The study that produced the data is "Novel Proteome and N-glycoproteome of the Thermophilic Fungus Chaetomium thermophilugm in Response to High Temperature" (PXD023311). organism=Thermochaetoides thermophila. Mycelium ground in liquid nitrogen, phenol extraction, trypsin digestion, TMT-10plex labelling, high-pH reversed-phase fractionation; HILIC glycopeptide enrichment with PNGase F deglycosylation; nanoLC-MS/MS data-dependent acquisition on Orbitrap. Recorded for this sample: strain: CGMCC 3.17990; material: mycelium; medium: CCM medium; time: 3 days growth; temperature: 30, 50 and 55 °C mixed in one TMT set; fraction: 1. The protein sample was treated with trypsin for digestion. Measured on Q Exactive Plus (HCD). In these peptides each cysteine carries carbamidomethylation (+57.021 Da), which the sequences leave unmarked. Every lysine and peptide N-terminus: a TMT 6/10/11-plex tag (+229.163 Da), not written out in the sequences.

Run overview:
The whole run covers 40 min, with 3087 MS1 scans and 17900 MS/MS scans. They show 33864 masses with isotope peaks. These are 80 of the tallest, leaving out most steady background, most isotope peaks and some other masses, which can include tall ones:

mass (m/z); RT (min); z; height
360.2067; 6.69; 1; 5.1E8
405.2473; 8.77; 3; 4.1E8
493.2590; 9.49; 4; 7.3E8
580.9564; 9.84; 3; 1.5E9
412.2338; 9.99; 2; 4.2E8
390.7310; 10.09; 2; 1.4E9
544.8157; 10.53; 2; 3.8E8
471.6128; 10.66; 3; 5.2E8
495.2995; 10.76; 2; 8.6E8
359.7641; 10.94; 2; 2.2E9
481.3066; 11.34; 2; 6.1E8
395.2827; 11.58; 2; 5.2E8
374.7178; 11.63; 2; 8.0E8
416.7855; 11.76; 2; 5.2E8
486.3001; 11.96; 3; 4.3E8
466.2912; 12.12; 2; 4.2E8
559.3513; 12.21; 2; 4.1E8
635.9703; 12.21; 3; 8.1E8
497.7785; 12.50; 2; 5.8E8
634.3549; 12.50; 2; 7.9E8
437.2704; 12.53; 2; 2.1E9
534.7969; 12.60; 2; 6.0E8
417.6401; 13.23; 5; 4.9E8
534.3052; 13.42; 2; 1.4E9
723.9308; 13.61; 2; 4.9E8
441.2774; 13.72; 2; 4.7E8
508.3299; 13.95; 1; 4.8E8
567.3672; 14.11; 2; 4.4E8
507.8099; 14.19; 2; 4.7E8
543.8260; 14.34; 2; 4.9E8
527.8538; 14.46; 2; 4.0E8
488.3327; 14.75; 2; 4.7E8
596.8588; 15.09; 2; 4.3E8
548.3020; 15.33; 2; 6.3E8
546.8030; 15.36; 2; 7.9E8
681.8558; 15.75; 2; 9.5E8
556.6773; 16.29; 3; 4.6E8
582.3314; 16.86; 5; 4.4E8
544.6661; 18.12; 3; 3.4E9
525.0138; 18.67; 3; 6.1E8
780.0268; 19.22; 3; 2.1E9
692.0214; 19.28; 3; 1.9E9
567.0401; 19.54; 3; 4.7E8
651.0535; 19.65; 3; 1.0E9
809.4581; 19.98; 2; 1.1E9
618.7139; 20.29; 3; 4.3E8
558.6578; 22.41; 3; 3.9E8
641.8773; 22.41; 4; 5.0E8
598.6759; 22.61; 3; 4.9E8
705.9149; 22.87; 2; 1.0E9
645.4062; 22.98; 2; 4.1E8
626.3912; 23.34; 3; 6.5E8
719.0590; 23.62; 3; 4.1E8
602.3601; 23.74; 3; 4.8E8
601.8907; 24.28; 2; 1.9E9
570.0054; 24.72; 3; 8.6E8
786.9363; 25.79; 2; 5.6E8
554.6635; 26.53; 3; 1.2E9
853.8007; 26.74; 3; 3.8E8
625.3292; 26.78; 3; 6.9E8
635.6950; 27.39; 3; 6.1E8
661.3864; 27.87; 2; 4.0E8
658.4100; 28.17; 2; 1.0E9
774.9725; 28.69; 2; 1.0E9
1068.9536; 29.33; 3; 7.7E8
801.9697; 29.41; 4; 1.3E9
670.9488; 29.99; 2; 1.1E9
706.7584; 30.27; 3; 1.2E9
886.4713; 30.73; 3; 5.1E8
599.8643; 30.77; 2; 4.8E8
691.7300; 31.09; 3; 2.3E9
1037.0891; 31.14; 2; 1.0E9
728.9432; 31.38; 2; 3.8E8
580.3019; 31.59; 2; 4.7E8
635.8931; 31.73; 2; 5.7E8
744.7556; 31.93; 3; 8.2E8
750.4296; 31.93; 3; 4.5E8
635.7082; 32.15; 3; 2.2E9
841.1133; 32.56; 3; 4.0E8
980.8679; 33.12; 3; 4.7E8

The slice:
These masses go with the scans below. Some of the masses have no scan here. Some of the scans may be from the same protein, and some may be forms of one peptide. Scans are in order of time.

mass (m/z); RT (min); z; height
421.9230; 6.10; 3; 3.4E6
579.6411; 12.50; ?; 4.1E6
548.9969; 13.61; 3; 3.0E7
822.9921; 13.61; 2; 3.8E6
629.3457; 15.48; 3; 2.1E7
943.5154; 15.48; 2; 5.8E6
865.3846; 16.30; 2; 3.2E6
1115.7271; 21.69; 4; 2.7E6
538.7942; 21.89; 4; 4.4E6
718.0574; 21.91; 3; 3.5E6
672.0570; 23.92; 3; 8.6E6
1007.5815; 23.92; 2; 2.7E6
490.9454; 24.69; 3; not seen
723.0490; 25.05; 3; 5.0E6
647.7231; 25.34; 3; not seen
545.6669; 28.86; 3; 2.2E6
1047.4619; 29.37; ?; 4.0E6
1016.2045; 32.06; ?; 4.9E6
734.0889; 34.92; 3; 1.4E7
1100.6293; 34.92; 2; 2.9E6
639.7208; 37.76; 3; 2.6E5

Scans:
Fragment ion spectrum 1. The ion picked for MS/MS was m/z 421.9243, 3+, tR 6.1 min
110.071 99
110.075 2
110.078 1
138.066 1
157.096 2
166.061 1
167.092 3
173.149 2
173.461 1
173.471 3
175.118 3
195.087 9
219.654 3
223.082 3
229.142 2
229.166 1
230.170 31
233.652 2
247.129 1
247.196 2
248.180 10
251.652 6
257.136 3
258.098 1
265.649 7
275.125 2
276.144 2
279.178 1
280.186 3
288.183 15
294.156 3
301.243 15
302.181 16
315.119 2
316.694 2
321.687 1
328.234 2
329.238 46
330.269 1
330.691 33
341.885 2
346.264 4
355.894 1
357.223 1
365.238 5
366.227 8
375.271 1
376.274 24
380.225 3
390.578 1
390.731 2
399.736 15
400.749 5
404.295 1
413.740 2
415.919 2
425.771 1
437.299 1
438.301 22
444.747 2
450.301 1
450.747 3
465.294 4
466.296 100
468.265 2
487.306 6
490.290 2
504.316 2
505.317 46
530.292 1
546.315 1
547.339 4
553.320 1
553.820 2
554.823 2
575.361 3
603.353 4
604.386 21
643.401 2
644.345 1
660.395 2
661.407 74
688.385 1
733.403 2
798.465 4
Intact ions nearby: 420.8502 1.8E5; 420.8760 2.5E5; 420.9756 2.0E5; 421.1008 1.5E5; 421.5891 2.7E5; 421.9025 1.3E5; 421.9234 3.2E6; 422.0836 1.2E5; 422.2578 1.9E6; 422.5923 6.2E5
Fragment annotation: 376.27 = y1 +K, 505.32 = y2 +E, 604.39 = y3 +V, 661.41 = y4 +G, 798.47 = y5 +H, 399.74 = y5^2, 468.27 = y6^2 +H, 329.24 = b1 +V, 466.30 = b2 +H, 233.65 = b2^2, 603.35 = b3 +H, 302.18 = b3^2, 330.69 = b4^2 +G, 380.23 = b5^2 +V, 444.75 = b6^2 +E, 487.31 = y2-H2O, 643.40 = y4-H2O, 390.73 = y5-H2O^2, 321.69 = b4-H2O^2, 301.24 = a1, 438.30 = a2, 575.36 = a3, 415.92 = p-H2O^3, 157.10 = int GV, 167.09 = int HG-CO, 195.09 = int HG, 247.13 = int HH-CO, 275.13 = int HH, 294.16 = int HGV, 110.07 = immonium H, 230.17 = cleaved tag
Sequence: VHHGVEK
Assignment confidence: almost certain
Protein: Putative SCP160 protein (CTHT_0044100, G0S906, Chaetomium thermophilum)

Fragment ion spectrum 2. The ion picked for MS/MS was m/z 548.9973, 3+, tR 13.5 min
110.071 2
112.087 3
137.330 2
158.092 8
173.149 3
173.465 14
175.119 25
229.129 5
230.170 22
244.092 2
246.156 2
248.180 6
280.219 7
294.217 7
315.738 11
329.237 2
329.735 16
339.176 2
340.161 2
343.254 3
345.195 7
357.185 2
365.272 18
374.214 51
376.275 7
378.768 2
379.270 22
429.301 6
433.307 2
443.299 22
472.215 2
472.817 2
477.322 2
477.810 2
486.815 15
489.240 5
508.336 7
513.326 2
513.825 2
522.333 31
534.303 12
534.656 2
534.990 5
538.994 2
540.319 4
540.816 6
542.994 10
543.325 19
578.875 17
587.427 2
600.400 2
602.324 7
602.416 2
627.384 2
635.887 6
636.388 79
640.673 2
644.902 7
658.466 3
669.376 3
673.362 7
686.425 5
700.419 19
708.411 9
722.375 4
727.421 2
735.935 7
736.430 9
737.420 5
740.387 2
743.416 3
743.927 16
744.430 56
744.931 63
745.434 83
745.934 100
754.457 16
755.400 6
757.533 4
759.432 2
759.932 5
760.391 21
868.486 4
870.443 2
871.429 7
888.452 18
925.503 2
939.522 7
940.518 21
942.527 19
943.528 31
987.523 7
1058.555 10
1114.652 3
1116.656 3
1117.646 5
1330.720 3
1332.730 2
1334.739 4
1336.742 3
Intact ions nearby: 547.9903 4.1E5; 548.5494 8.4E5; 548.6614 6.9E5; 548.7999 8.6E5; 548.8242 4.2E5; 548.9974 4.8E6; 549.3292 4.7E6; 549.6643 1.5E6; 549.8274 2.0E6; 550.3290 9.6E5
Fragment annotation: 175.12 = y1 +R, 246.16 = y2 +A, 374.21 = y3 +Q, 489.24 = y4 +D, 602.32 = y5 +L, 673.36 = y6 +A, 760.39 = y7 +S, 888.45 = y8 +Q, 987.52 = y9 +V, 1058.56 = y10 +A, 587.43 = b1 +K, 294.22 = b1^2, 658.47 = b2 +A, 329.74 = b2^2, 757.53 = b3 +V, 379.27 = b3^2, 443.30 = b4^2 +Q, 486.82 = b5^2 +S, 522.33 = b6^2 +A, 578.88 = b7^2 +L, 636.39 = b8^2 +D, 700.42 = b9^2 +Q, 735.94 = b10^2 +A, 158.09 = y1-NH3, 229.13 = y2-NH3, 357.19 = y3-NH3, 472.22 = y4-NH3, 870.44 = y8-H2O, 871.43 = y8-NH3, 477.81 = b5-H2O^2, 513.33 = b6-H2O^2, 513.83 = b6-NH3^2, 627.38 = b8-H2O^2, 727.42 = b10-NH3^2, 542.99 = p-H2O^3, 543.33 = p-NH3^3, 244.09 = int DQ, 112.09 = immonium R-NH3, 230.17 = cleaved tag, 736.43 = b10^2+i
Sequence: KAVQSALDQAR
Assignment confidence: almost certain
Protein: Putative SCP160 protein (CTHT_0044100, G0S906, Chaetomium thermophilum)

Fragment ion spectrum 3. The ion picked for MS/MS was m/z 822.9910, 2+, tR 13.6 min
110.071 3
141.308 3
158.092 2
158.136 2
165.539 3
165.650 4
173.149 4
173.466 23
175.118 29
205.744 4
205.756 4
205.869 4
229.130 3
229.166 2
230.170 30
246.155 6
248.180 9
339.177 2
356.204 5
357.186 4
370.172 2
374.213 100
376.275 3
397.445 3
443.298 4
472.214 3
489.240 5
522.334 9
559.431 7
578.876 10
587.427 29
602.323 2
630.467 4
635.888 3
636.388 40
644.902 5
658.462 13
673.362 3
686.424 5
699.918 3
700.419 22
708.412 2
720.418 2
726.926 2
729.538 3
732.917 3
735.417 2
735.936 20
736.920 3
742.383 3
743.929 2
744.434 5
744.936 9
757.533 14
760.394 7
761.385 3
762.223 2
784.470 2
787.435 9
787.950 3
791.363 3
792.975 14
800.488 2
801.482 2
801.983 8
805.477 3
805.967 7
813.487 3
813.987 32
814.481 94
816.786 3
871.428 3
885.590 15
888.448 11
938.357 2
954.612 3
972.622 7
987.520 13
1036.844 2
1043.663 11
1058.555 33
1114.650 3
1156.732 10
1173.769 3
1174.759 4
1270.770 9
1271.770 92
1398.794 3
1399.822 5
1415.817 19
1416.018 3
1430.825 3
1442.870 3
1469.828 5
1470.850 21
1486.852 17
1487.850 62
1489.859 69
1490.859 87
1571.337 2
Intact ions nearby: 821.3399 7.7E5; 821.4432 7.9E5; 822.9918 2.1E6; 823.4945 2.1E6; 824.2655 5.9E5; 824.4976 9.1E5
The same neutral mass as scan 2, at another charge and at about the same time. Shared peaks include that scan's y3, y4, y5, y6, y7, y8, y9 and y10.
Fragment annotation: 175.12 = y1 +R, 246.16 = y2 +A, 374.21 = y3 +Q, 489.24 = y4 +D, 602.32 = y5 +L, 673.36 = y6 +A, 760.39 = y7 +S, 888.45 = y8 +Q, 987.52 = y9 +V, 1058.56 = y10 +A, 587.43 = b1 +K, 658.46 = b2 +A, 757.53 = b3 +V, 885.59 = b4 +Q, 972.62 = b5 +S, 1043.66 = b6 +A, 522.33 = b6^2, 578.88 = b7^2 +L, 1271.77 = b8 +D, 636.39 = b8^2, 1399.82 = b9 +Q, 700.42 = b9^2, 735.94 = b10^2 +A, 158.09 = y1-NH3, 229.13 = y2-NH3, 356.20 = y3-H2O, 357.19 = y3-NH3, 472.21 = y4-NH3, 742.38 = y7-H2O, 871.43 = y8-NH3, 954.61 = b5-H2O, 726.93 = b10-H2O^2, 559.43 = a1, 630.47 = a2, 729.54 = a3, 813.99 = p-H2O^2, 814.48 = p-NH3^2, 230.17 = cleaved tag
Sequence: KAVQSALDQAR
Assignment confidence: almost certain
Protein: Putative SCP160 protein (CTHT_0044100, G0S906, Chaetomium thermophilum)

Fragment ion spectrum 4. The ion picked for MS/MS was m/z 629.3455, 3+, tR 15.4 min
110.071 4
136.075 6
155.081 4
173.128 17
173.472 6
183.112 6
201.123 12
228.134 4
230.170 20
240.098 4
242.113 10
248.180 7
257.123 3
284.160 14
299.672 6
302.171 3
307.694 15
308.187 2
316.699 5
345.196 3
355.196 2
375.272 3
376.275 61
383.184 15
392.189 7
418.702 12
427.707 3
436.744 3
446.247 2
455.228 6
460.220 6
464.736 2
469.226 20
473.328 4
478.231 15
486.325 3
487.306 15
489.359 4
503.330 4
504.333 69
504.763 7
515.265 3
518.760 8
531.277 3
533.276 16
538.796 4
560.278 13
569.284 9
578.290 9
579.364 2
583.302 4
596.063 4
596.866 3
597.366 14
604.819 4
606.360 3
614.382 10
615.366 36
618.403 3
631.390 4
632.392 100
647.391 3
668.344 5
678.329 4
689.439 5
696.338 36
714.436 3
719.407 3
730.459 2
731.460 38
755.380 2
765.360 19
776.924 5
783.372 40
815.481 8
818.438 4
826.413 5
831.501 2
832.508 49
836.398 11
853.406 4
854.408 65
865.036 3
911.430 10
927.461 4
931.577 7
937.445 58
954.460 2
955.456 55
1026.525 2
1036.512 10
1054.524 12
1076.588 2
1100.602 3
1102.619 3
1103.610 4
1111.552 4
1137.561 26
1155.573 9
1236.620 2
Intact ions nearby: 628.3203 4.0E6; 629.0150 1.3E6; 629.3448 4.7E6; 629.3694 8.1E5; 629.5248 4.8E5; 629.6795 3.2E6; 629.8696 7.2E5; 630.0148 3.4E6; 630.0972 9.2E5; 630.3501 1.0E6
Fragment annotation: 376.28 = y1 +K, 504.33 = y2 +Q, 632.39 = y3 +Q, 316.70 = y3^2, 731.46 = y4 +V, 832.51 = y5 +T, 931.58 = y6 +V, 345.20 = b1 +D, 446.25 = b2 +T, 533.28 = b3 +S, 696.34 = b4 +Y, 783.37 = b5 +S, 854.41 = b6 +A, 955.46 = b7 +T, 1054.52 = b8 +V, 1155.57 = b9 +T, 486.33 = y2-H2O, 487.31 = y2-NH3, 614.38 = y3-H2O, 615.37 = y3-NH3, 308.19 = y3-NH3^2, 714.44 = y4-NH3, 815.48 = y5-NH3, 515.27 = b3-H2O, 678.33 = b4-H2O, 765.36 = b5-H2O, 836.40 = b6-H2O, 937.45 = b7-H2O, 1036.51 = b8-H2O, 1137.56 = b9-H2O, 1236.62 = b10-H2O, 668.34 = a4, 755.38 = a5, 826.41 = a6, 927.46 = a7, 1026.53 = a8, 173.13 = int TV-CO, 183.11 = int TV-H2O, 201.12 = int TV, 228.13 = int VQ, 257.12 = int QQ, 284.16 = int TVT-H2O, 302.17 = int TVT, 136.08 = immonium Y, 230.17 = cleaved tag
Sequence: DTSYSATVTVQQK
Assignment confidence: almost certain
Protein: Putative SCP160 protein (CTHT_0044100, G0S906, Chaetomium thermophilum)

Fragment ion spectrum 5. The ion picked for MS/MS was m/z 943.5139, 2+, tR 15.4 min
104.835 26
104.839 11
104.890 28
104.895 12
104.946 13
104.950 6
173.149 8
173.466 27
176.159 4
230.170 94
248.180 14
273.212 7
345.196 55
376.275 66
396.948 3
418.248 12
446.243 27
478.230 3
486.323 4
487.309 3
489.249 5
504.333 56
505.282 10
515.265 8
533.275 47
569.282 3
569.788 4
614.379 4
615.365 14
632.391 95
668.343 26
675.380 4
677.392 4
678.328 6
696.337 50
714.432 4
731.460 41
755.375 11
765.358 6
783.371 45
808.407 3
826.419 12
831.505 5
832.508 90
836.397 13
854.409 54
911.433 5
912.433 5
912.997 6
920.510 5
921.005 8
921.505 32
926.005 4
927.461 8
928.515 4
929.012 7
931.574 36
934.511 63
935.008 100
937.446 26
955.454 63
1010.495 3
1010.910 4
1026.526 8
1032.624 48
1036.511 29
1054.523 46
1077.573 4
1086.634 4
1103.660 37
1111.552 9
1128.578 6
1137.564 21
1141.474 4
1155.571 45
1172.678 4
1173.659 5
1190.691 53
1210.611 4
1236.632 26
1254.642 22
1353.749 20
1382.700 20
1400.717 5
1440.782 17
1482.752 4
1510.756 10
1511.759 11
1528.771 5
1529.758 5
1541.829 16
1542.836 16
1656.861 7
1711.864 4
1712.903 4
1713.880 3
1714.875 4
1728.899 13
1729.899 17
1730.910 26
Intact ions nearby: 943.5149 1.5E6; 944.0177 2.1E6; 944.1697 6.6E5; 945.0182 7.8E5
The same neutral mass as scan 4, at another charge and at about the same time. Recurring here: scan 4's b8, b9, y1, y2, y3, y4, y5 and y6.
Fragment annotation: 376.28 = y1 +K, 504.33 = y2 +Q, 632.39 = y3 +Q, 731.46 = y4 +V, 832.51 = y5 +T, 931.57 = y6 +V, 1032.62 = y7 +T, 1103.66 = y8 +A, 1190.69 = y9 +S, 1353.75 = y10 +Y, 1440.78 = y11 +S, 1541.83 = y12 +T, 345.20 = b1 +D, 446.24 = b2 +T, 533.28 = b3 +S, 696.34 = b4 +Y, 783.37 = b5 +S, 854.41 = b6 +A, 955.45 = b7 +T, 1054.52 = b8 +V, 1155.57 = b9 +T, 1254.64 = b10 +V, 1382.70 = b11 +Q, 1510.76 = b12 +Q, 486.32 = y2-H2O, 487.31 = y2-NH3, 614.38 = y3-H2O, 615.37 = y3-NH3, 714.43 = y4-NH3, 1086.63 = y8-NH3, 1172.68 = y9-H2O, 1173.66 = y9-NH3, 515.27 = b3-H2O, 678.33 = b4-H2O, 765.36 = b5-H2O, 836.40 = b6-H2O, 937.45 = b7-H2O, 1036.51 = b8-H2O, 1137.56 = b9-H2O, 1236.63 = b10-H2O, 418.25 = a2, 505.28 = a3, 668.34 = a4, 755.38 = a5, 927.46 = a7, 1026.53 = a8, 1482.75 = a12, 934.51 = p-H2O^2, 935.01 = p-NH3^2, 230.17 = cleaved tag, 1511.76 = b12+i, 1542.84 = y12+i
Sequence: DTSYSATVTVQQK
Assignment confidence: almost certain
Protein: Putative SCP160 protein (CTHT_0044100, G0S906, Chaetomium thermophilum)

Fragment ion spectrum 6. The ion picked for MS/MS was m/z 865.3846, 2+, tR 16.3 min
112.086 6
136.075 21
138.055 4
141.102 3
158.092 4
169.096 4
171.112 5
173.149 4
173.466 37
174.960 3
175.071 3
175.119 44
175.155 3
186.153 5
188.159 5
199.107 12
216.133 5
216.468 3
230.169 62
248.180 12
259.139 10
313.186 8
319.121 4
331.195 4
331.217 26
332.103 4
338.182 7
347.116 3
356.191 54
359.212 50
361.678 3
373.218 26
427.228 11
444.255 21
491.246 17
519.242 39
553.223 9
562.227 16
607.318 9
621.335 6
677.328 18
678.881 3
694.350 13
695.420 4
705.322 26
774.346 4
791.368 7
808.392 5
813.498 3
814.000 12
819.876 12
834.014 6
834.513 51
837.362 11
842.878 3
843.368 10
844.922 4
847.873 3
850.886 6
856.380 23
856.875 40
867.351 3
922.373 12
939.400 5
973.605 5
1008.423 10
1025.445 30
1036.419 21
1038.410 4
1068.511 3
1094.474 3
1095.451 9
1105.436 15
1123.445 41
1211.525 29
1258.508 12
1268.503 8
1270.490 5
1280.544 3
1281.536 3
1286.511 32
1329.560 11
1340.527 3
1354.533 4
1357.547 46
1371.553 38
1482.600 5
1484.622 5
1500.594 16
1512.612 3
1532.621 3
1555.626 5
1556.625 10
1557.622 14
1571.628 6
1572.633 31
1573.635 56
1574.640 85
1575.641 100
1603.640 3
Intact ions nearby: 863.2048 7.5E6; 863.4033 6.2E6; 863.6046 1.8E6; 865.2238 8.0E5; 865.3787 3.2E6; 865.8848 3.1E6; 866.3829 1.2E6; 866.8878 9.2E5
Fragment annotation: 175.12 = y1 +R, 373.22 = y3 +PT, 444.26 = y4 +A, 607.32 = y5 +Y, 694.35 = y6 +S, 808.39 = y7 +N, 1025.45 = y9 +CG, 1211.53 = y10 +W, 1371.55 = y11 +C, 359.21 = b1 +E, 519.24 = b2 +C, 705.32 = b3 +W, 922.37 = b5 +CG, 1036.42 = b6 +N, 1123.45 = b7 +S, 1286.51 = b8 +Y, 1357.55 = b9 +A, 158.09 = y1-NH3, 259.14 = y2-NH3, 356.19 = y3-NH3, 427.23 = y4-NH3, 791.37 = y7-NH3, 1008.42 = y9-NH3, 1354.53 = y11-NH3, 1105.44 = b7-H2O, 1268.50 = b8-H2O, 1340.53 = b9-NH3, 331.22 = a1, 491.25 = a2, 677.33 = a3, 1095.45 = a7, 1258.51 = a8, 1329.56 = a9, 856.38 = p-H2O^2, 856.88 = p-NH3^2, 141.10 = int AP-CO, 169.10 = int AP, 171.11 = int PT-CO, 199.11 = int PT, 319.12 = int CW-CO, 332.10 = int CGN, 347.12 = int CW, 112.09 = immonium R-NH3, 136.08 = immonium Y, 230.17 = cleaved tag
Sequence: ECWCGNSYAPTR
Assignment confidence: almost certain
Protein: WSC domain-containing protein (CTHT_0037010, G0S7P0, Chaetomium thermophilum)

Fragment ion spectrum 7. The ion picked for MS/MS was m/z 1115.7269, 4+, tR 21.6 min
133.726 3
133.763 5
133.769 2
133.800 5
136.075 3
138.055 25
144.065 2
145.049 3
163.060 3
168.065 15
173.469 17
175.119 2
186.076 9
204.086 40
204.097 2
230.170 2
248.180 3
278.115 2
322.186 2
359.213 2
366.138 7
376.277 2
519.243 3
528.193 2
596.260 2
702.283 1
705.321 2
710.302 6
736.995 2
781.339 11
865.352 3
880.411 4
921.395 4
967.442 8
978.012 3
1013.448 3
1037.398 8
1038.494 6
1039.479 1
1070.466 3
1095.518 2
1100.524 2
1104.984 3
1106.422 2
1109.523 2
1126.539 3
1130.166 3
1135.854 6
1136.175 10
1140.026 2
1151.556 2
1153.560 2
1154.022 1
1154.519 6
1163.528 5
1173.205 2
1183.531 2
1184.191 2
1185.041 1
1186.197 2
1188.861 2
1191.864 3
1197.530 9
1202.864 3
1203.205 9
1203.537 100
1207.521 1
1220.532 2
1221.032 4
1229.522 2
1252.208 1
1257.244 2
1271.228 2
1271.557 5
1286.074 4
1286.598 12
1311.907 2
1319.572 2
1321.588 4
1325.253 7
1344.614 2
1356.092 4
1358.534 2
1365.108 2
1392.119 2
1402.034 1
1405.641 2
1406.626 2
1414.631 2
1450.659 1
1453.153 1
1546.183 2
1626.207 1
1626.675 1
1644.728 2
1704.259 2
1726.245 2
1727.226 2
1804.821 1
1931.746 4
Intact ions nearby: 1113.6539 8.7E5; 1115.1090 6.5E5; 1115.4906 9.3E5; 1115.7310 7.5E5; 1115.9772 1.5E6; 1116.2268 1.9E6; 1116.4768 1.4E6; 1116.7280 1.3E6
Fragment annotation: no assignments
Sequence: unassigned

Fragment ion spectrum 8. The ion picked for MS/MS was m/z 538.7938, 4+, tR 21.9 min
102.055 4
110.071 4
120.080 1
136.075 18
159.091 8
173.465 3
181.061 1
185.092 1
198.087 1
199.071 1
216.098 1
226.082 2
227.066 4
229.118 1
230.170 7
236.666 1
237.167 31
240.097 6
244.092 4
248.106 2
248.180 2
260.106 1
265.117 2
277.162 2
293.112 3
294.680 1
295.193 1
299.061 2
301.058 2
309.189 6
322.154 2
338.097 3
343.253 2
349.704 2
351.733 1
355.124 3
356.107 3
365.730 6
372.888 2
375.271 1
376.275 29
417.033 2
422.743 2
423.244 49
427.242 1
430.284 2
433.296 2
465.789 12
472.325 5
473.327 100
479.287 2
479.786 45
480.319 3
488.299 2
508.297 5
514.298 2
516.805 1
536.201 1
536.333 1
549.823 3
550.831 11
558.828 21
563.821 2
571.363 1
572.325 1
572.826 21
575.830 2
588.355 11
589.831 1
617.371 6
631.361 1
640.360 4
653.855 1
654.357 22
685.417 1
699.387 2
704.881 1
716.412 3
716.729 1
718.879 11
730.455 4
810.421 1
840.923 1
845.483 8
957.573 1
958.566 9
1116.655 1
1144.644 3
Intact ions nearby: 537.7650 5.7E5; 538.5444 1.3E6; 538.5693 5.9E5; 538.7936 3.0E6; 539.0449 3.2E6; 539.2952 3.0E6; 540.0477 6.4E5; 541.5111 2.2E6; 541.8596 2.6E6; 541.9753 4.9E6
Fragment annotation: 376.28 = y1 +K, 473.33 = y2 +P, 237.17 = y2^2, 588.36 = y3 +D, 294.68 = y3^2, 716.41 = y4 +Q, 343.25 = b1 +L, 617.37 = b3 +HH, 309.19 = b3^2, 730.46 = b4 +L, 365.73 = b4^2, 845.48 = b5 +D, 423.24 = b5^2, 958.57 = b6 +L, 479.79 = b6^2, 1144.64 = b7 +W, 572.83 = b7^2, 654.36 = b8^2 +Y, 718.88 = b9^2 +E, 699.39 = y4-NH3, 349.70 = y4-H2O^2, 563.82 = b7-H2O^2, 1116.66 = a7, 216.10 = int QD-CO, 229.12 = int LD, 244.09 = int QD, 265.12 = int YE-CO, 293.11 = int YE, 536.20 = int YEQD, 102.06 = immonium E, 110.07 = immonium H, 136.08 = immonium Y, 159.09 = immonium W, 230.17 = cleaved tag
Sequence: LHHLDLWYEQDPK
Assignment confidence: almost certain
Protein: DNA-directed RNA polymerase II subunit RPB3 (CTHT_0016050, G0S256, Chaetomium thermophilum)

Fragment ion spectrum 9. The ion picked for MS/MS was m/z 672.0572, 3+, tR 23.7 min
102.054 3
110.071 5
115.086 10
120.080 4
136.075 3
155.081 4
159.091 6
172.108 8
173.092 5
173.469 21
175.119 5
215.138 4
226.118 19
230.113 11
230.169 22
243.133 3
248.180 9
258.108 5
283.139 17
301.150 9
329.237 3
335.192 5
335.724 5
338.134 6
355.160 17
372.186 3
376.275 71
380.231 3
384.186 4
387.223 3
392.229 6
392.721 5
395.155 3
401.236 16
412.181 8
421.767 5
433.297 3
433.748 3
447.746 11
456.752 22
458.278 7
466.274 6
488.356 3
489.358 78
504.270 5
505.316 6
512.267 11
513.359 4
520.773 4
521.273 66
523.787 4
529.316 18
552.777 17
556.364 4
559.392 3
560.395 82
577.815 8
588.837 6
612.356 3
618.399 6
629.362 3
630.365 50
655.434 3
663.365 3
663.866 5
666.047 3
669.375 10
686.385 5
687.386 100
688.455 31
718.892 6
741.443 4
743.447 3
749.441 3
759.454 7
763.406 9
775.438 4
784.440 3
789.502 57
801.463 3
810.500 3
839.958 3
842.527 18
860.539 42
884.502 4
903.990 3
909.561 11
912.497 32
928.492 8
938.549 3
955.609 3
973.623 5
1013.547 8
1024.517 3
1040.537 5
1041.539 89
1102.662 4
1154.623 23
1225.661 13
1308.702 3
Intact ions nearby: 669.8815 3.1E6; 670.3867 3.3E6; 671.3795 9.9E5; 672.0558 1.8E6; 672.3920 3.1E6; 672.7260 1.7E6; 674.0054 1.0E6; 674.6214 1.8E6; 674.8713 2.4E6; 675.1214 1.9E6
Fragment annotation: 376.28 = y1 +K, 489.36 = y2 +L, 560.40 = y3 +A, 688.46 = y4 +Q, 789.50 = y5 +T, 860.54 = y6 +A, 973.62 = y7 +I, 1102.66 = y8 +E, 329.24 = b1 +V, 458.28 = b2 +E, 529.32 = b3 +A, 630.37 = b4 +T, 687.39 = b5 +G, 784.44 = b6 +P, 912.50 = b7 +Q, 1041.54 = b8 +E, 1154.62 = b9 +I, 1225.66 = b10 +A, 842.53 = y6-H2O, 421.77 = y6-H2O^2, 955.61 = y7-H2O, 612.36 = b4-H2O, 669.38 = b5-H2O, 1024.52 = b8-NH3, 1308.70 = b11-H2O, 884.50 = a7, 1013.55 = a8, 666.05 = p-H2O^3, 155.08 = int GP, 173.09 = int AT, 215.14 = int EI-CO, 226.12 = int PQ, 230.11 = int TQ, 243.13 = int EI, 258.11 = int QE, 283.14 = int GPQ, 301.15 = int ATQ, 355.16 = int PQE, 372.19 = int ATQA, 384.19 = int TGPQ, 412.18 = int GPQE, 102.05 = immonium E, 230.17 = cleaved tag
Sequence: VEATGPQEIATQALK
Assignment confidence: almost certain
Protein: Putative SCP160 protein (CTHT_0044100, G0S906, Chaetomium thermophilum)

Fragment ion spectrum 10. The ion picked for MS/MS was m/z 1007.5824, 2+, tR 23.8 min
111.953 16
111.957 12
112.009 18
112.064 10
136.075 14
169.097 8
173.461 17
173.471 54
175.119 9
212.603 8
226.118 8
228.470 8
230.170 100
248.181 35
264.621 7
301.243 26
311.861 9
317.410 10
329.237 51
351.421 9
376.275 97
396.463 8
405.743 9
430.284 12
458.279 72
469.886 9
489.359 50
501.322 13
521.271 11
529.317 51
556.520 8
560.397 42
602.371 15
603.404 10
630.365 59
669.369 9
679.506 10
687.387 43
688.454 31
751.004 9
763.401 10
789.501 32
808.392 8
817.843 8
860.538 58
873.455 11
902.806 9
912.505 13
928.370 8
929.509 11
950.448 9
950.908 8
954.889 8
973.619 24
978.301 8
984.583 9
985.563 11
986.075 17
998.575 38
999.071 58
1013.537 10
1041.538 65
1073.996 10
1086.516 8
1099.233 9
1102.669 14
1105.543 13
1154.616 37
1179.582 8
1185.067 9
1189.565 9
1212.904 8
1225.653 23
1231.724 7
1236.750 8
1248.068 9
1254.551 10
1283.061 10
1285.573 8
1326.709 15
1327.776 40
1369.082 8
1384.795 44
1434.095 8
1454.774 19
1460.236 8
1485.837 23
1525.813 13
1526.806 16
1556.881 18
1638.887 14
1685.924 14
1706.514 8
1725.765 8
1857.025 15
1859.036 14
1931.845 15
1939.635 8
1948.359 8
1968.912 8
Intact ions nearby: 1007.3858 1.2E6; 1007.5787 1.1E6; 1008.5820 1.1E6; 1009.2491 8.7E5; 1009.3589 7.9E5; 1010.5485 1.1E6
Same neutral mass as scan 9, in a different charge state and at about the same time. The peaks in common include scan 9's y1, y2, y3, y4, y5, y6, y7 and y8.
Fragment annotation: 376.28 = y1 +K, 489.36 = y2 +L, 560.40 = y3 +A, 688.45 = y4 +Q, 789.50 = y5 +T, 860.54 = y6 +A, 973.62 = y7 +I, 1102.67 = y8 +E, 1327.78 = y10 +PQ, 1384.80 = y11 +G, 1485.84 = y12 +T, 1556.88 = y13 +A, 1685.92 = y14 +E, 329.24 = b1 +V, 458.28 = b2 +E, 529.32 = b3 +A, 630.37 = b4 +T, 687.39 = b5 +G, 912.51 = b7 +PQ, 1041.54 = b8 +E, 1154.62 = b9 +I, 1225.65 = b10 +A, 1326.71 = b11 +T, 1454.77 = b12 +Q, 1525.81 = b13 +A, 1638.89 = b14 +L, 669.37 = b5-H2O, 301.24 = a1, 430.28 = a2, 501.32 = a3, 602.37 = a4, 1013.54 = a8, 998.58 = p-H2O^2, 999.07 = p-NH3^2, 226.12 = int PQ, 230.17 = cleaved tag, 1526.81 = b13+i
Sequence: VEATGPQEIATQALK
Assignment confidence: almost certain
Protein: Putative SCP160 protein (CTHT_0044100, G0S906, Chaetomium thermophilum)

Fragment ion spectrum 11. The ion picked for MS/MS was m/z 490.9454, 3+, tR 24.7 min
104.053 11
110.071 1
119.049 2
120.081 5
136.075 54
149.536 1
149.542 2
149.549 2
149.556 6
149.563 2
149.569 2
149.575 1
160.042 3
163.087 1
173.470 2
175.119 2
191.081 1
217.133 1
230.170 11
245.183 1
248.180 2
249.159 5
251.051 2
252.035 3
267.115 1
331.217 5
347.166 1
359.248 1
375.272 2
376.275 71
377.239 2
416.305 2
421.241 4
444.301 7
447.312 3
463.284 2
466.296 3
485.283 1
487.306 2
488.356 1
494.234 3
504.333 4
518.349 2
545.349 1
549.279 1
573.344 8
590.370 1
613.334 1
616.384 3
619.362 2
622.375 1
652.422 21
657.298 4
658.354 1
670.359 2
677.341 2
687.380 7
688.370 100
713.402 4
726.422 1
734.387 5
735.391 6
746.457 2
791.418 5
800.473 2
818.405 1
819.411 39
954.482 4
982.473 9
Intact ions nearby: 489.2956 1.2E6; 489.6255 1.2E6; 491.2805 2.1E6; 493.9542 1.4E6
Fragment annotation: 376.28 = y1 +K, 245.18 = y2^2 +I, 652.42 = y3 +Y, 331.22 = b1 +T, 444.30 = b2 +I, 573.34 = b3 +E, 688.37 = b4 +D, 819.41 = b5 +M, 982.47 = b6 +Y, 359.25 = y1-NH3, 670.36 = b4-H2O, 416.31 = a2, 545.35 = a3, 791.42 = a5, 954.48 = a6, 104.05 = immonium M, 136.08 = immonium Y, 230.17 = cleaved tag
Sequence: TIEDMYIK
Assignment confidence: highly likely
Protein: Serum paraoxonase/arylesterase-like protein (CTHT_0068650, G0SH45, Chaetomium thermophilum)

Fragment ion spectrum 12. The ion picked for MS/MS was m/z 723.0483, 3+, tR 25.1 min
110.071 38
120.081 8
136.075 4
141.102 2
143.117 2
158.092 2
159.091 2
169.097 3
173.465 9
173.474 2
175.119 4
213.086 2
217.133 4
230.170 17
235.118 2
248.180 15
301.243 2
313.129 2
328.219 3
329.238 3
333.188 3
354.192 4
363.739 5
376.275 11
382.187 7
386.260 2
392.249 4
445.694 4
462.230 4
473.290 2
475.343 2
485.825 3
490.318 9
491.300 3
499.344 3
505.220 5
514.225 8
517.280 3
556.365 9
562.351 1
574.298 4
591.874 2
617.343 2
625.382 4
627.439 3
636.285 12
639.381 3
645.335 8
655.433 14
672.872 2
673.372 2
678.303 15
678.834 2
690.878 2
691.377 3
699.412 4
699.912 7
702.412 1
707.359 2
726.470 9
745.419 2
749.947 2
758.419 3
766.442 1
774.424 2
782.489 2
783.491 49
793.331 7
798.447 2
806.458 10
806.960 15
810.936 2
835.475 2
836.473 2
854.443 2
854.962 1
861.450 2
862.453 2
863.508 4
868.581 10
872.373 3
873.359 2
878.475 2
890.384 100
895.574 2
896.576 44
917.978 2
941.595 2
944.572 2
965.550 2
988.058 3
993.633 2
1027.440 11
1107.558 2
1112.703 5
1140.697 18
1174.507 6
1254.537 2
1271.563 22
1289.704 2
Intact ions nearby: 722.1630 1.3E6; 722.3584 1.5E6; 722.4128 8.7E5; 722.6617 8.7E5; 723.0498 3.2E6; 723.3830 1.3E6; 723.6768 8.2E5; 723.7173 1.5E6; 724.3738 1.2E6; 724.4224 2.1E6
Fragment annotation: 175.12 = y1 +R, 333.19 = y3 +AS, 462.23 = y4 +E, 678.30 = y6 +SE, 793.33 = y7 +D, 890.38 = y8 +P, 445.69 = y8^2, 1027.44 = y9 +H, 514.23 = y9^2, 1174.51 = y10 +F, 1271.56 = y11 +P, 636.29 = y11^2, 329.24 = b1 +V, 386.26 = b2 +G, 499.34 = b3 +L, 556.37 = b4 +G, 655.43 = b5 +V, 726.47 = b6 +A, 783.49 = b7 +G, 896.58 = b8 +L, 993.63 = b9 +P, 1140.70 = b10 +F, 639.38 = b11^2 +H, 745.42 = b13^2 +PD, 917.98 = b16^2 +SEE, 158.09 = y1-NH3, 872.37 = y8-H2O, 873.36 = y8-NH3, 505.22 = y9-H2O^2, 1254.54 = y11-NH3, 301.24 = a1, 627.44 = a5, 868.58 = a8, 1112.70 = a10, 213.09 = int PD, 235.12 = int HP, 382.19 = int PFH, 110.07 = immonium H, 120.08 = immonium F, 230.17 = cleaved tag
Sequence: VGLGVAGLPFHPDSEEASR
Assignment confidence: almost certain
Protein: GST N-terminal domain-containing protein (CTHT_0068990, G0SH75, Chaetomium thermophilum)

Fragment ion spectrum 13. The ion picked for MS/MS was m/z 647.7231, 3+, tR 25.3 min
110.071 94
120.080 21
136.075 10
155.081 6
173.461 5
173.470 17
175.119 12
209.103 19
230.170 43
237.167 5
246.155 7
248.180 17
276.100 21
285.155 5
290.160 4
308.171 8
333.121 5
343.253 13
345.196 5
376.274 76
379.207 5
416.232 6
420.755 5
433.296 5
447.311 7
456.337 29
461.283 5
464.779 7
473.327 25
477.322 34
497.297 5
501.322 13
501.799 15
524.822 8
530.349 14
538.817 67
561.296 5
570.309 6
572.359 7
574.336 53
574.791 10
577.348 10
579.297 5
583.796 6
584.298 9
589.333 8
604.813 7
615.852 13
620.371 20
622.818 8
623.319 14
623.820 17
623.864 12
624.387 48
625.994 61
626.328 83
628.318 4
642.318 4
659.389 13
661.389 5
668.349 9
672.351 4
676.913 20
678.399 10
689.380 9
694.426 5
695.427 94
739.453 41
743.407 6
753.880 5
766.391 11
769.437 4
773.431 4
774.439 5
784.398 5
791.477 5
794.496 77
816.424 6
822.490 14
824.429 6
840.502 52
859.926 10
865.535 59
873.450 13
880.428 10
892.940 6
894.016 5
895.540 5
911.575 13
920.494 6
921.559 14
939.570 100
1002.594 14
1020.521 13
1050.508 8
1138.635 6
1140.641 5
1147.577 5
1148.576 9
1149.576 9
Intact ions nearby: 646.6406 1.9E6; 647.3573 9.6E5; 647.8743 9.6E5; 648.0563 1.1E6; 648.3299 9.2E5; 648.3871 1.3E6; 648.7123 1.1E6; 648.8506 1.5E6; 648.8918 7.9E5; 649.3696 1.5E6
Fragment annotation: 376.27 = y1 +K, 477.32 = y2 +T, 624.39 = y3 +F, 695.43 = y4 +A, 794.50 = y5 +V, 865.54 = y6 +A, 1002.59 = y7 +H, 501.80 = y7^2, 343.25 = b1 +L, 456.34 = b2 +L, 739.45 = b5 +PAD, 840.50 = b6 +T, 939.57 = b7 +V, 538.82 = b8^2 +H, 574.34 = b9^2 +A, 623.86 = b10^2 +V, 659.39 = b11^2 +A, 678.40 = y4-NH3, 822.49 = b6-H2O, 921.56 = b7-H2O, 774.44 = b13-H2O^2, 911.58 = a7, 209.10 = int HA, 308.17 = int VHA, 379.21 = int HAVA, 110.07 = immonium H, 120.08 = immonium F, 230.17 = cleaved tag
Sequence: LLPADTVHAVAFTK
Assignment confidence: almost certain
Protein: Oxidoreductase-like protein (CTHT_0064410, G0SEN8, Chaetomium thermophilum)

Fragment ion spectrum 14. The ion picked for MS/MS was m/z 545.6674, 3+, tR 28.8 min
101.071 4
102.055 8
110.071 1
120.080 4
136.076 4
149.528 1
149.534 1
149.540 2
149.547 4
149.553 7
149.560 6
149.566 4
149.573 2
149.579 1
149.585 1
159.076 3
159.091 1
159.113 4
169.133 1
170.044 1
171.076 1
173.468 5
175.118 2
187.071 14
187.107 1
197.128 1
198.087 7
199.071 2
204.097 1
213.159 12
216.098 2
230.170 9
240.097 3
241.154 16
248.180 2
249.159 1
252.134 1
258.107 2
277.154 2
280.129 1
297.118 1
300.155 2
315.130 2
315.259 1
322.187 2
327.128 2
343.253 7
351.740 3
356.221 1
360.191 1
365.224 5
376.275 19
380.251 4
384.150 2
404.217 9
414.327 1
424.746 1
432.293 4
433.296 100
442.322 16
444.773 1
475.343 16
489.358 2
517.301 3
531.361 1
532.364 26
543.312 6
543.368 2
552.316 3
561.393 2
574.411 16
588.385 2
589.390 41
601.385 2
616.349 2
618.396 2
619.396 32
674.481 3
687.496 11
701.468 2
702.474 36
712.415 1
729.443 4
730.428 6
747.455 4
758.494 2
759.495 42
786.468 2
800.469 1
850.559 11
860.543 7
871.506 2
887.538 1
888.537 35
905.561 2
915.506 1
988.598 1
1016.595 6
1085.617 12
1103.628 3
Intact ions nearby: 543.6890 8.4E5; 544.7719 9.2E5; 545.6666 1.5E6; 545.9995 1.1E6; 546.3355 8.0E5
Fragment annotation: no assignments
Sequence: unknown

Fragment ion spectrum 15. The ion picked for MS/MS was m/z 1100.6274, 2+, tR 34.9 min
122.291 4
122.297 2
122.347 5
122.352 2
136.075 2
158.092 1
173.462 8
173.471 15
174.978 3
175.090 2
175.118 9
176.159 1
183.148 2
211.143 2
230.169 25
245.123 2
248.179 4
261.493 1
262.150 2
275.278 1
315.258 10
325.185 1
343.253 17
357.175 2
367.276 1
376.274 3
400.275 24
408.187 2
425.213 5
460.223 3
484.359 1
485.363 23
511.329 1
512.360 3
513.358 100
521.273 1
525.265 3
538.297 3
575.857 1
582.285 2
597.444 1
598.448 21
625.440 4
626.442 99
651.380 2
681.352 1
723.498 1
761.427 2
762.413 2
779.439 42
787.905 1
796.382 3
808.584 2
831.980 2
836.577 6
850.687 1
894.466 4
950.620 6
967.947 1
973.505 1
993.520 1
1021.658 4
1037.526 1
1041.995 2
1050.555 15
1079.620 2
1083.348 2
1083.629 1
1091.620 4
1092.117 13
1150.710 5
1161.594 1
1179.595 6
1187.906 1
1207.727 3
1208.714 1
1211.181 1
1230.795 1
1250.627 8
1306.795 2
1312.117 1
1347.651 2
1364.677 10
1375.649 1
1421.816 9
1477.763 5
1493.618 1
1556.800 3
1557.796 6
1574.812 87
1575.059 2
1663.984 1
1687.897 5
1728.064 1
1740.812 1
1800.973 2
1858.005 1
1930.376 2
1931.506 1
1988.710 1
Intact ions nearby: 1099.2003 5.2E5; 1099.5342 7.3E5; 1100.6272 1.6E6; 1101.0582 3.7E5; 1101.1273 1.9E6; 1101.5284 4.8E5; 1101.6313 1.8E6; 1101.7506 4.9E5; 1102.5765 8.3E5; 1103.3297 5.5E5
Fragment annotation: 175.12 = y1 +R, 262.15 = y2 +S, 425.21 = y3 +Y, 538.30 = y4 +L, 651.38 = y5 +L, 779.44 = y6 +Q, 894.47 = y7 +D, 1050.56 = y9 +GV, 1179.60 = y10 +E, 1250.63 = y11 +A, 1364.68 = y12 +N, 1477.76 = y13 +L, 1574.81 = y14 +P, 787.91 = y14^2, 1687.90 = y15 +I, 1800.97 = y16 +L, 1858.01 = y17 +G, 343.25 = b1 +L, 400.28 = b2 +G, 513.36 = b3 +L, 626.44 = b4 +I, 723.50 = b5 +P, 836.58 = b6 +L, 950.62 = b7 +N, 1021.66 = b8 +A, 1150.71 = b9 +E, 1207.73 = b10 +G, 1306.80 = b11 +V, 1421.82 = b12 +D, 158.09 = y1-NH3, 245.12 = y2-NH3, 408.19 = y3-NH3, 521.27 = y4-NH3, 761.43 = y6-H2O, 762.41 = y6-NH3, 1161.59 = y10-H2O, 1347.65 = y12-NH3, 1556.80 = y14-H2O, 1557.80 = y14-NH3, 315.26 = a1, 485.36 = a3, 598.45 = a4, 808.58 = a6, 1091.62 = p-H2O^2, 1092.12 = p-NH3^2, 183.15 = int IP-CO, 211.14 = int IP, 325.19 = int PLN, 357.18 = int DQL, 525.27 = int PLNAE, 582.29 = int PLNAEG, 136.08 = immonium Y, 230.17 = cleaved tag
Sequence: LGLIPLNAEGVDQLLYSR
Assignment confidence: almost certain
Protein: DNA-directed RNA polymerase II subunit RPB3 (CTHT_0016050, G0S256, Chaetomium thermophilum)

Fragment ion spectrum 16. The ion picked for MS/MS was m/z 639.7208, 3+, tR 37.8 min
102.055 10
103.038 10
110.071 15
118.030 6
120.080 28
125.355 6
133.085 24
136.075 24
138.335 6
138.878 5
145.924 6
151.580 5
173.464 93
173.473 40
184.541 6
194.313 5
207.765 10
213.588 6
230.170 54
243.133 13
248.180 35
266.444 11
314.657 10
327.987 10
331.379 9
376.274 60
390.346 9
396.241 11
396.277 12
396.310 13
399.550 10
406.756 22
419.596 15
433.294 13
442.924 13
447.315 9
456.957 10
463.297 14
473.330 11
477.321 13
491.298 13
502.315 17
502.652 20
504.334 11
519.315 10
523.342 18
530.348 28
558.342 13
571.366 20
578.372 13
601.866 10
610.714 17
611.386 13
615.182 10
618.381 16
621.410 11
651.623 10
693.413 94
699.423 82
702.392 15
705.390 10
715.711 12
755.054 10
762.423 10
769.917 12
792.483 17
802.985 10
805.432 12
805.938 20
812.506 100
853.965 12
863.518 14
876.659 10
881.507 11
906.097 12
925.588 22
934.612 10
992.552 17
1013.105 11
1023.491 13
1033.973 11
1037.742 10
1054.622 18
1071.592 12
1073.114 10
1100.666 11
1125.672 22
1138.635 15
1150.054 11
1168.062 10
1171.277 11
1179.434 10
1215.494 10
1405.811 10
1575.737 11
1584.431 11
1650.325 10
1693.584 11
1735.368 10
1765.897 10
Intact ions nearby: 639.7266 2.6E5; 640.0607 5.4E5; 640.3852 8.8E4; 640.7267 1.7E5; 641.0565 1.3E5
Fragment annotation: no assignments
Sequence: unknown

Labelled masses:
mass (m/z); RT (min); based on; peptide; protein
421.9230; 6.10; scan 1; VHHGVEK; Putative SCP160 protein (G0S906)
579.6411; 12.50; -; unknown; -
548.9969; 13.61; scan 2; KAVQSALDQAR; Putative SCP160 protein (G0S906)
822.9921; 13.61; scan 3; KAVQSALDQAR; Putative SCP160 protein (G0S906)
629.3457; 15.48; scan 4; DTSYSATVTVQQK; Putative SCP160 protein (G0S906)
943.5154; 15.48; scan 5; DTSYSATVTVQQK; Putative SCP160 protein (G0S906)
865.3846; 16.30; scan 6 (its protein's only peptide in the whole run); ECWCGNSYAPTR; WSC domain-containing protein (G0S7P0) (rests on one peptide)
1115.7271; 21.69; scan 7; unknown; -
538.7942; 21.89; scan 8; LHHLDLWYEQDPK; DNA-directed RNA polymerase II subunit RPB3 (G0S256)
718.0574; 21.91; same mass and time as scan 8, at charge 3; LHHLDLWYEQDPK; DNA-directed RNA polymerase II subunit RPB3 (G0S256)
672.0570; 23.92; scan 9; VEATGPQEIATQALK; Putative SCP160 protein (G0S906)
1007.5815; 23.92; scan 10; VEATGPQEIATQALK; Putative SCP160 protein (G0S906)
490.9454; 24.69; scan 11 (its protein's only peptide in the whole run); TIEDMYIK; Serum paraoxonase/arylesterase-like protein (G0SH45) (rests on one peptide)
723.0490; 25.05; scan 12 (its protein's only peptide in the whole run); VGLGVAGLPFHPDSEEASR; GST N-terminal domain-containing protein (G0SH75) (rests on one peptide)
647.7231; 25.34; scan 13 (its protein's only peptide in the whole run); LLPADTVHAVAFTK; Oxidoreductase-like protein (G0SEN8) (rests on one peptide)
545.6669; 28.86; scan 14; unknown; -
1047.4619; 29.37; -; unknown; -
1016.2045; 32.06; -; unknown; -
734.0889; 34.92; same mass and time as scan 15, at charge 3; LGLIPLNAEGVDQLLYSR; DNA-directed RNA polymerase II subunit RPB3 (G0S256)
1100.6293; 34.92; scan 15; LGLIPLNAEGVDQLLYSR; DNA-directed RNA polymerase II subunit RPB3 (G0S256)
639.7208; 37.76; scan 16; unknown; -

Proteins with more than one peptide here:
- Scans 1, 2, 3, 4, 5, 9 and 10: 4 peptides of Putative SCP160 protein (CTHT_0044100, G0S906, Chaetomium thermophilum). These scans cover residues 186-200, 436-442, 858-870 and 1189-1199 of its 1279 residues.
- Scans 8 and 15: 2 peptides of DNA-directed RNA polymerase II subunit RPB3 (CTHT_0016050, G0S256, Chaetomium thermophilum). These scans cover residues 78-95 and 197-209 of its 344 residues.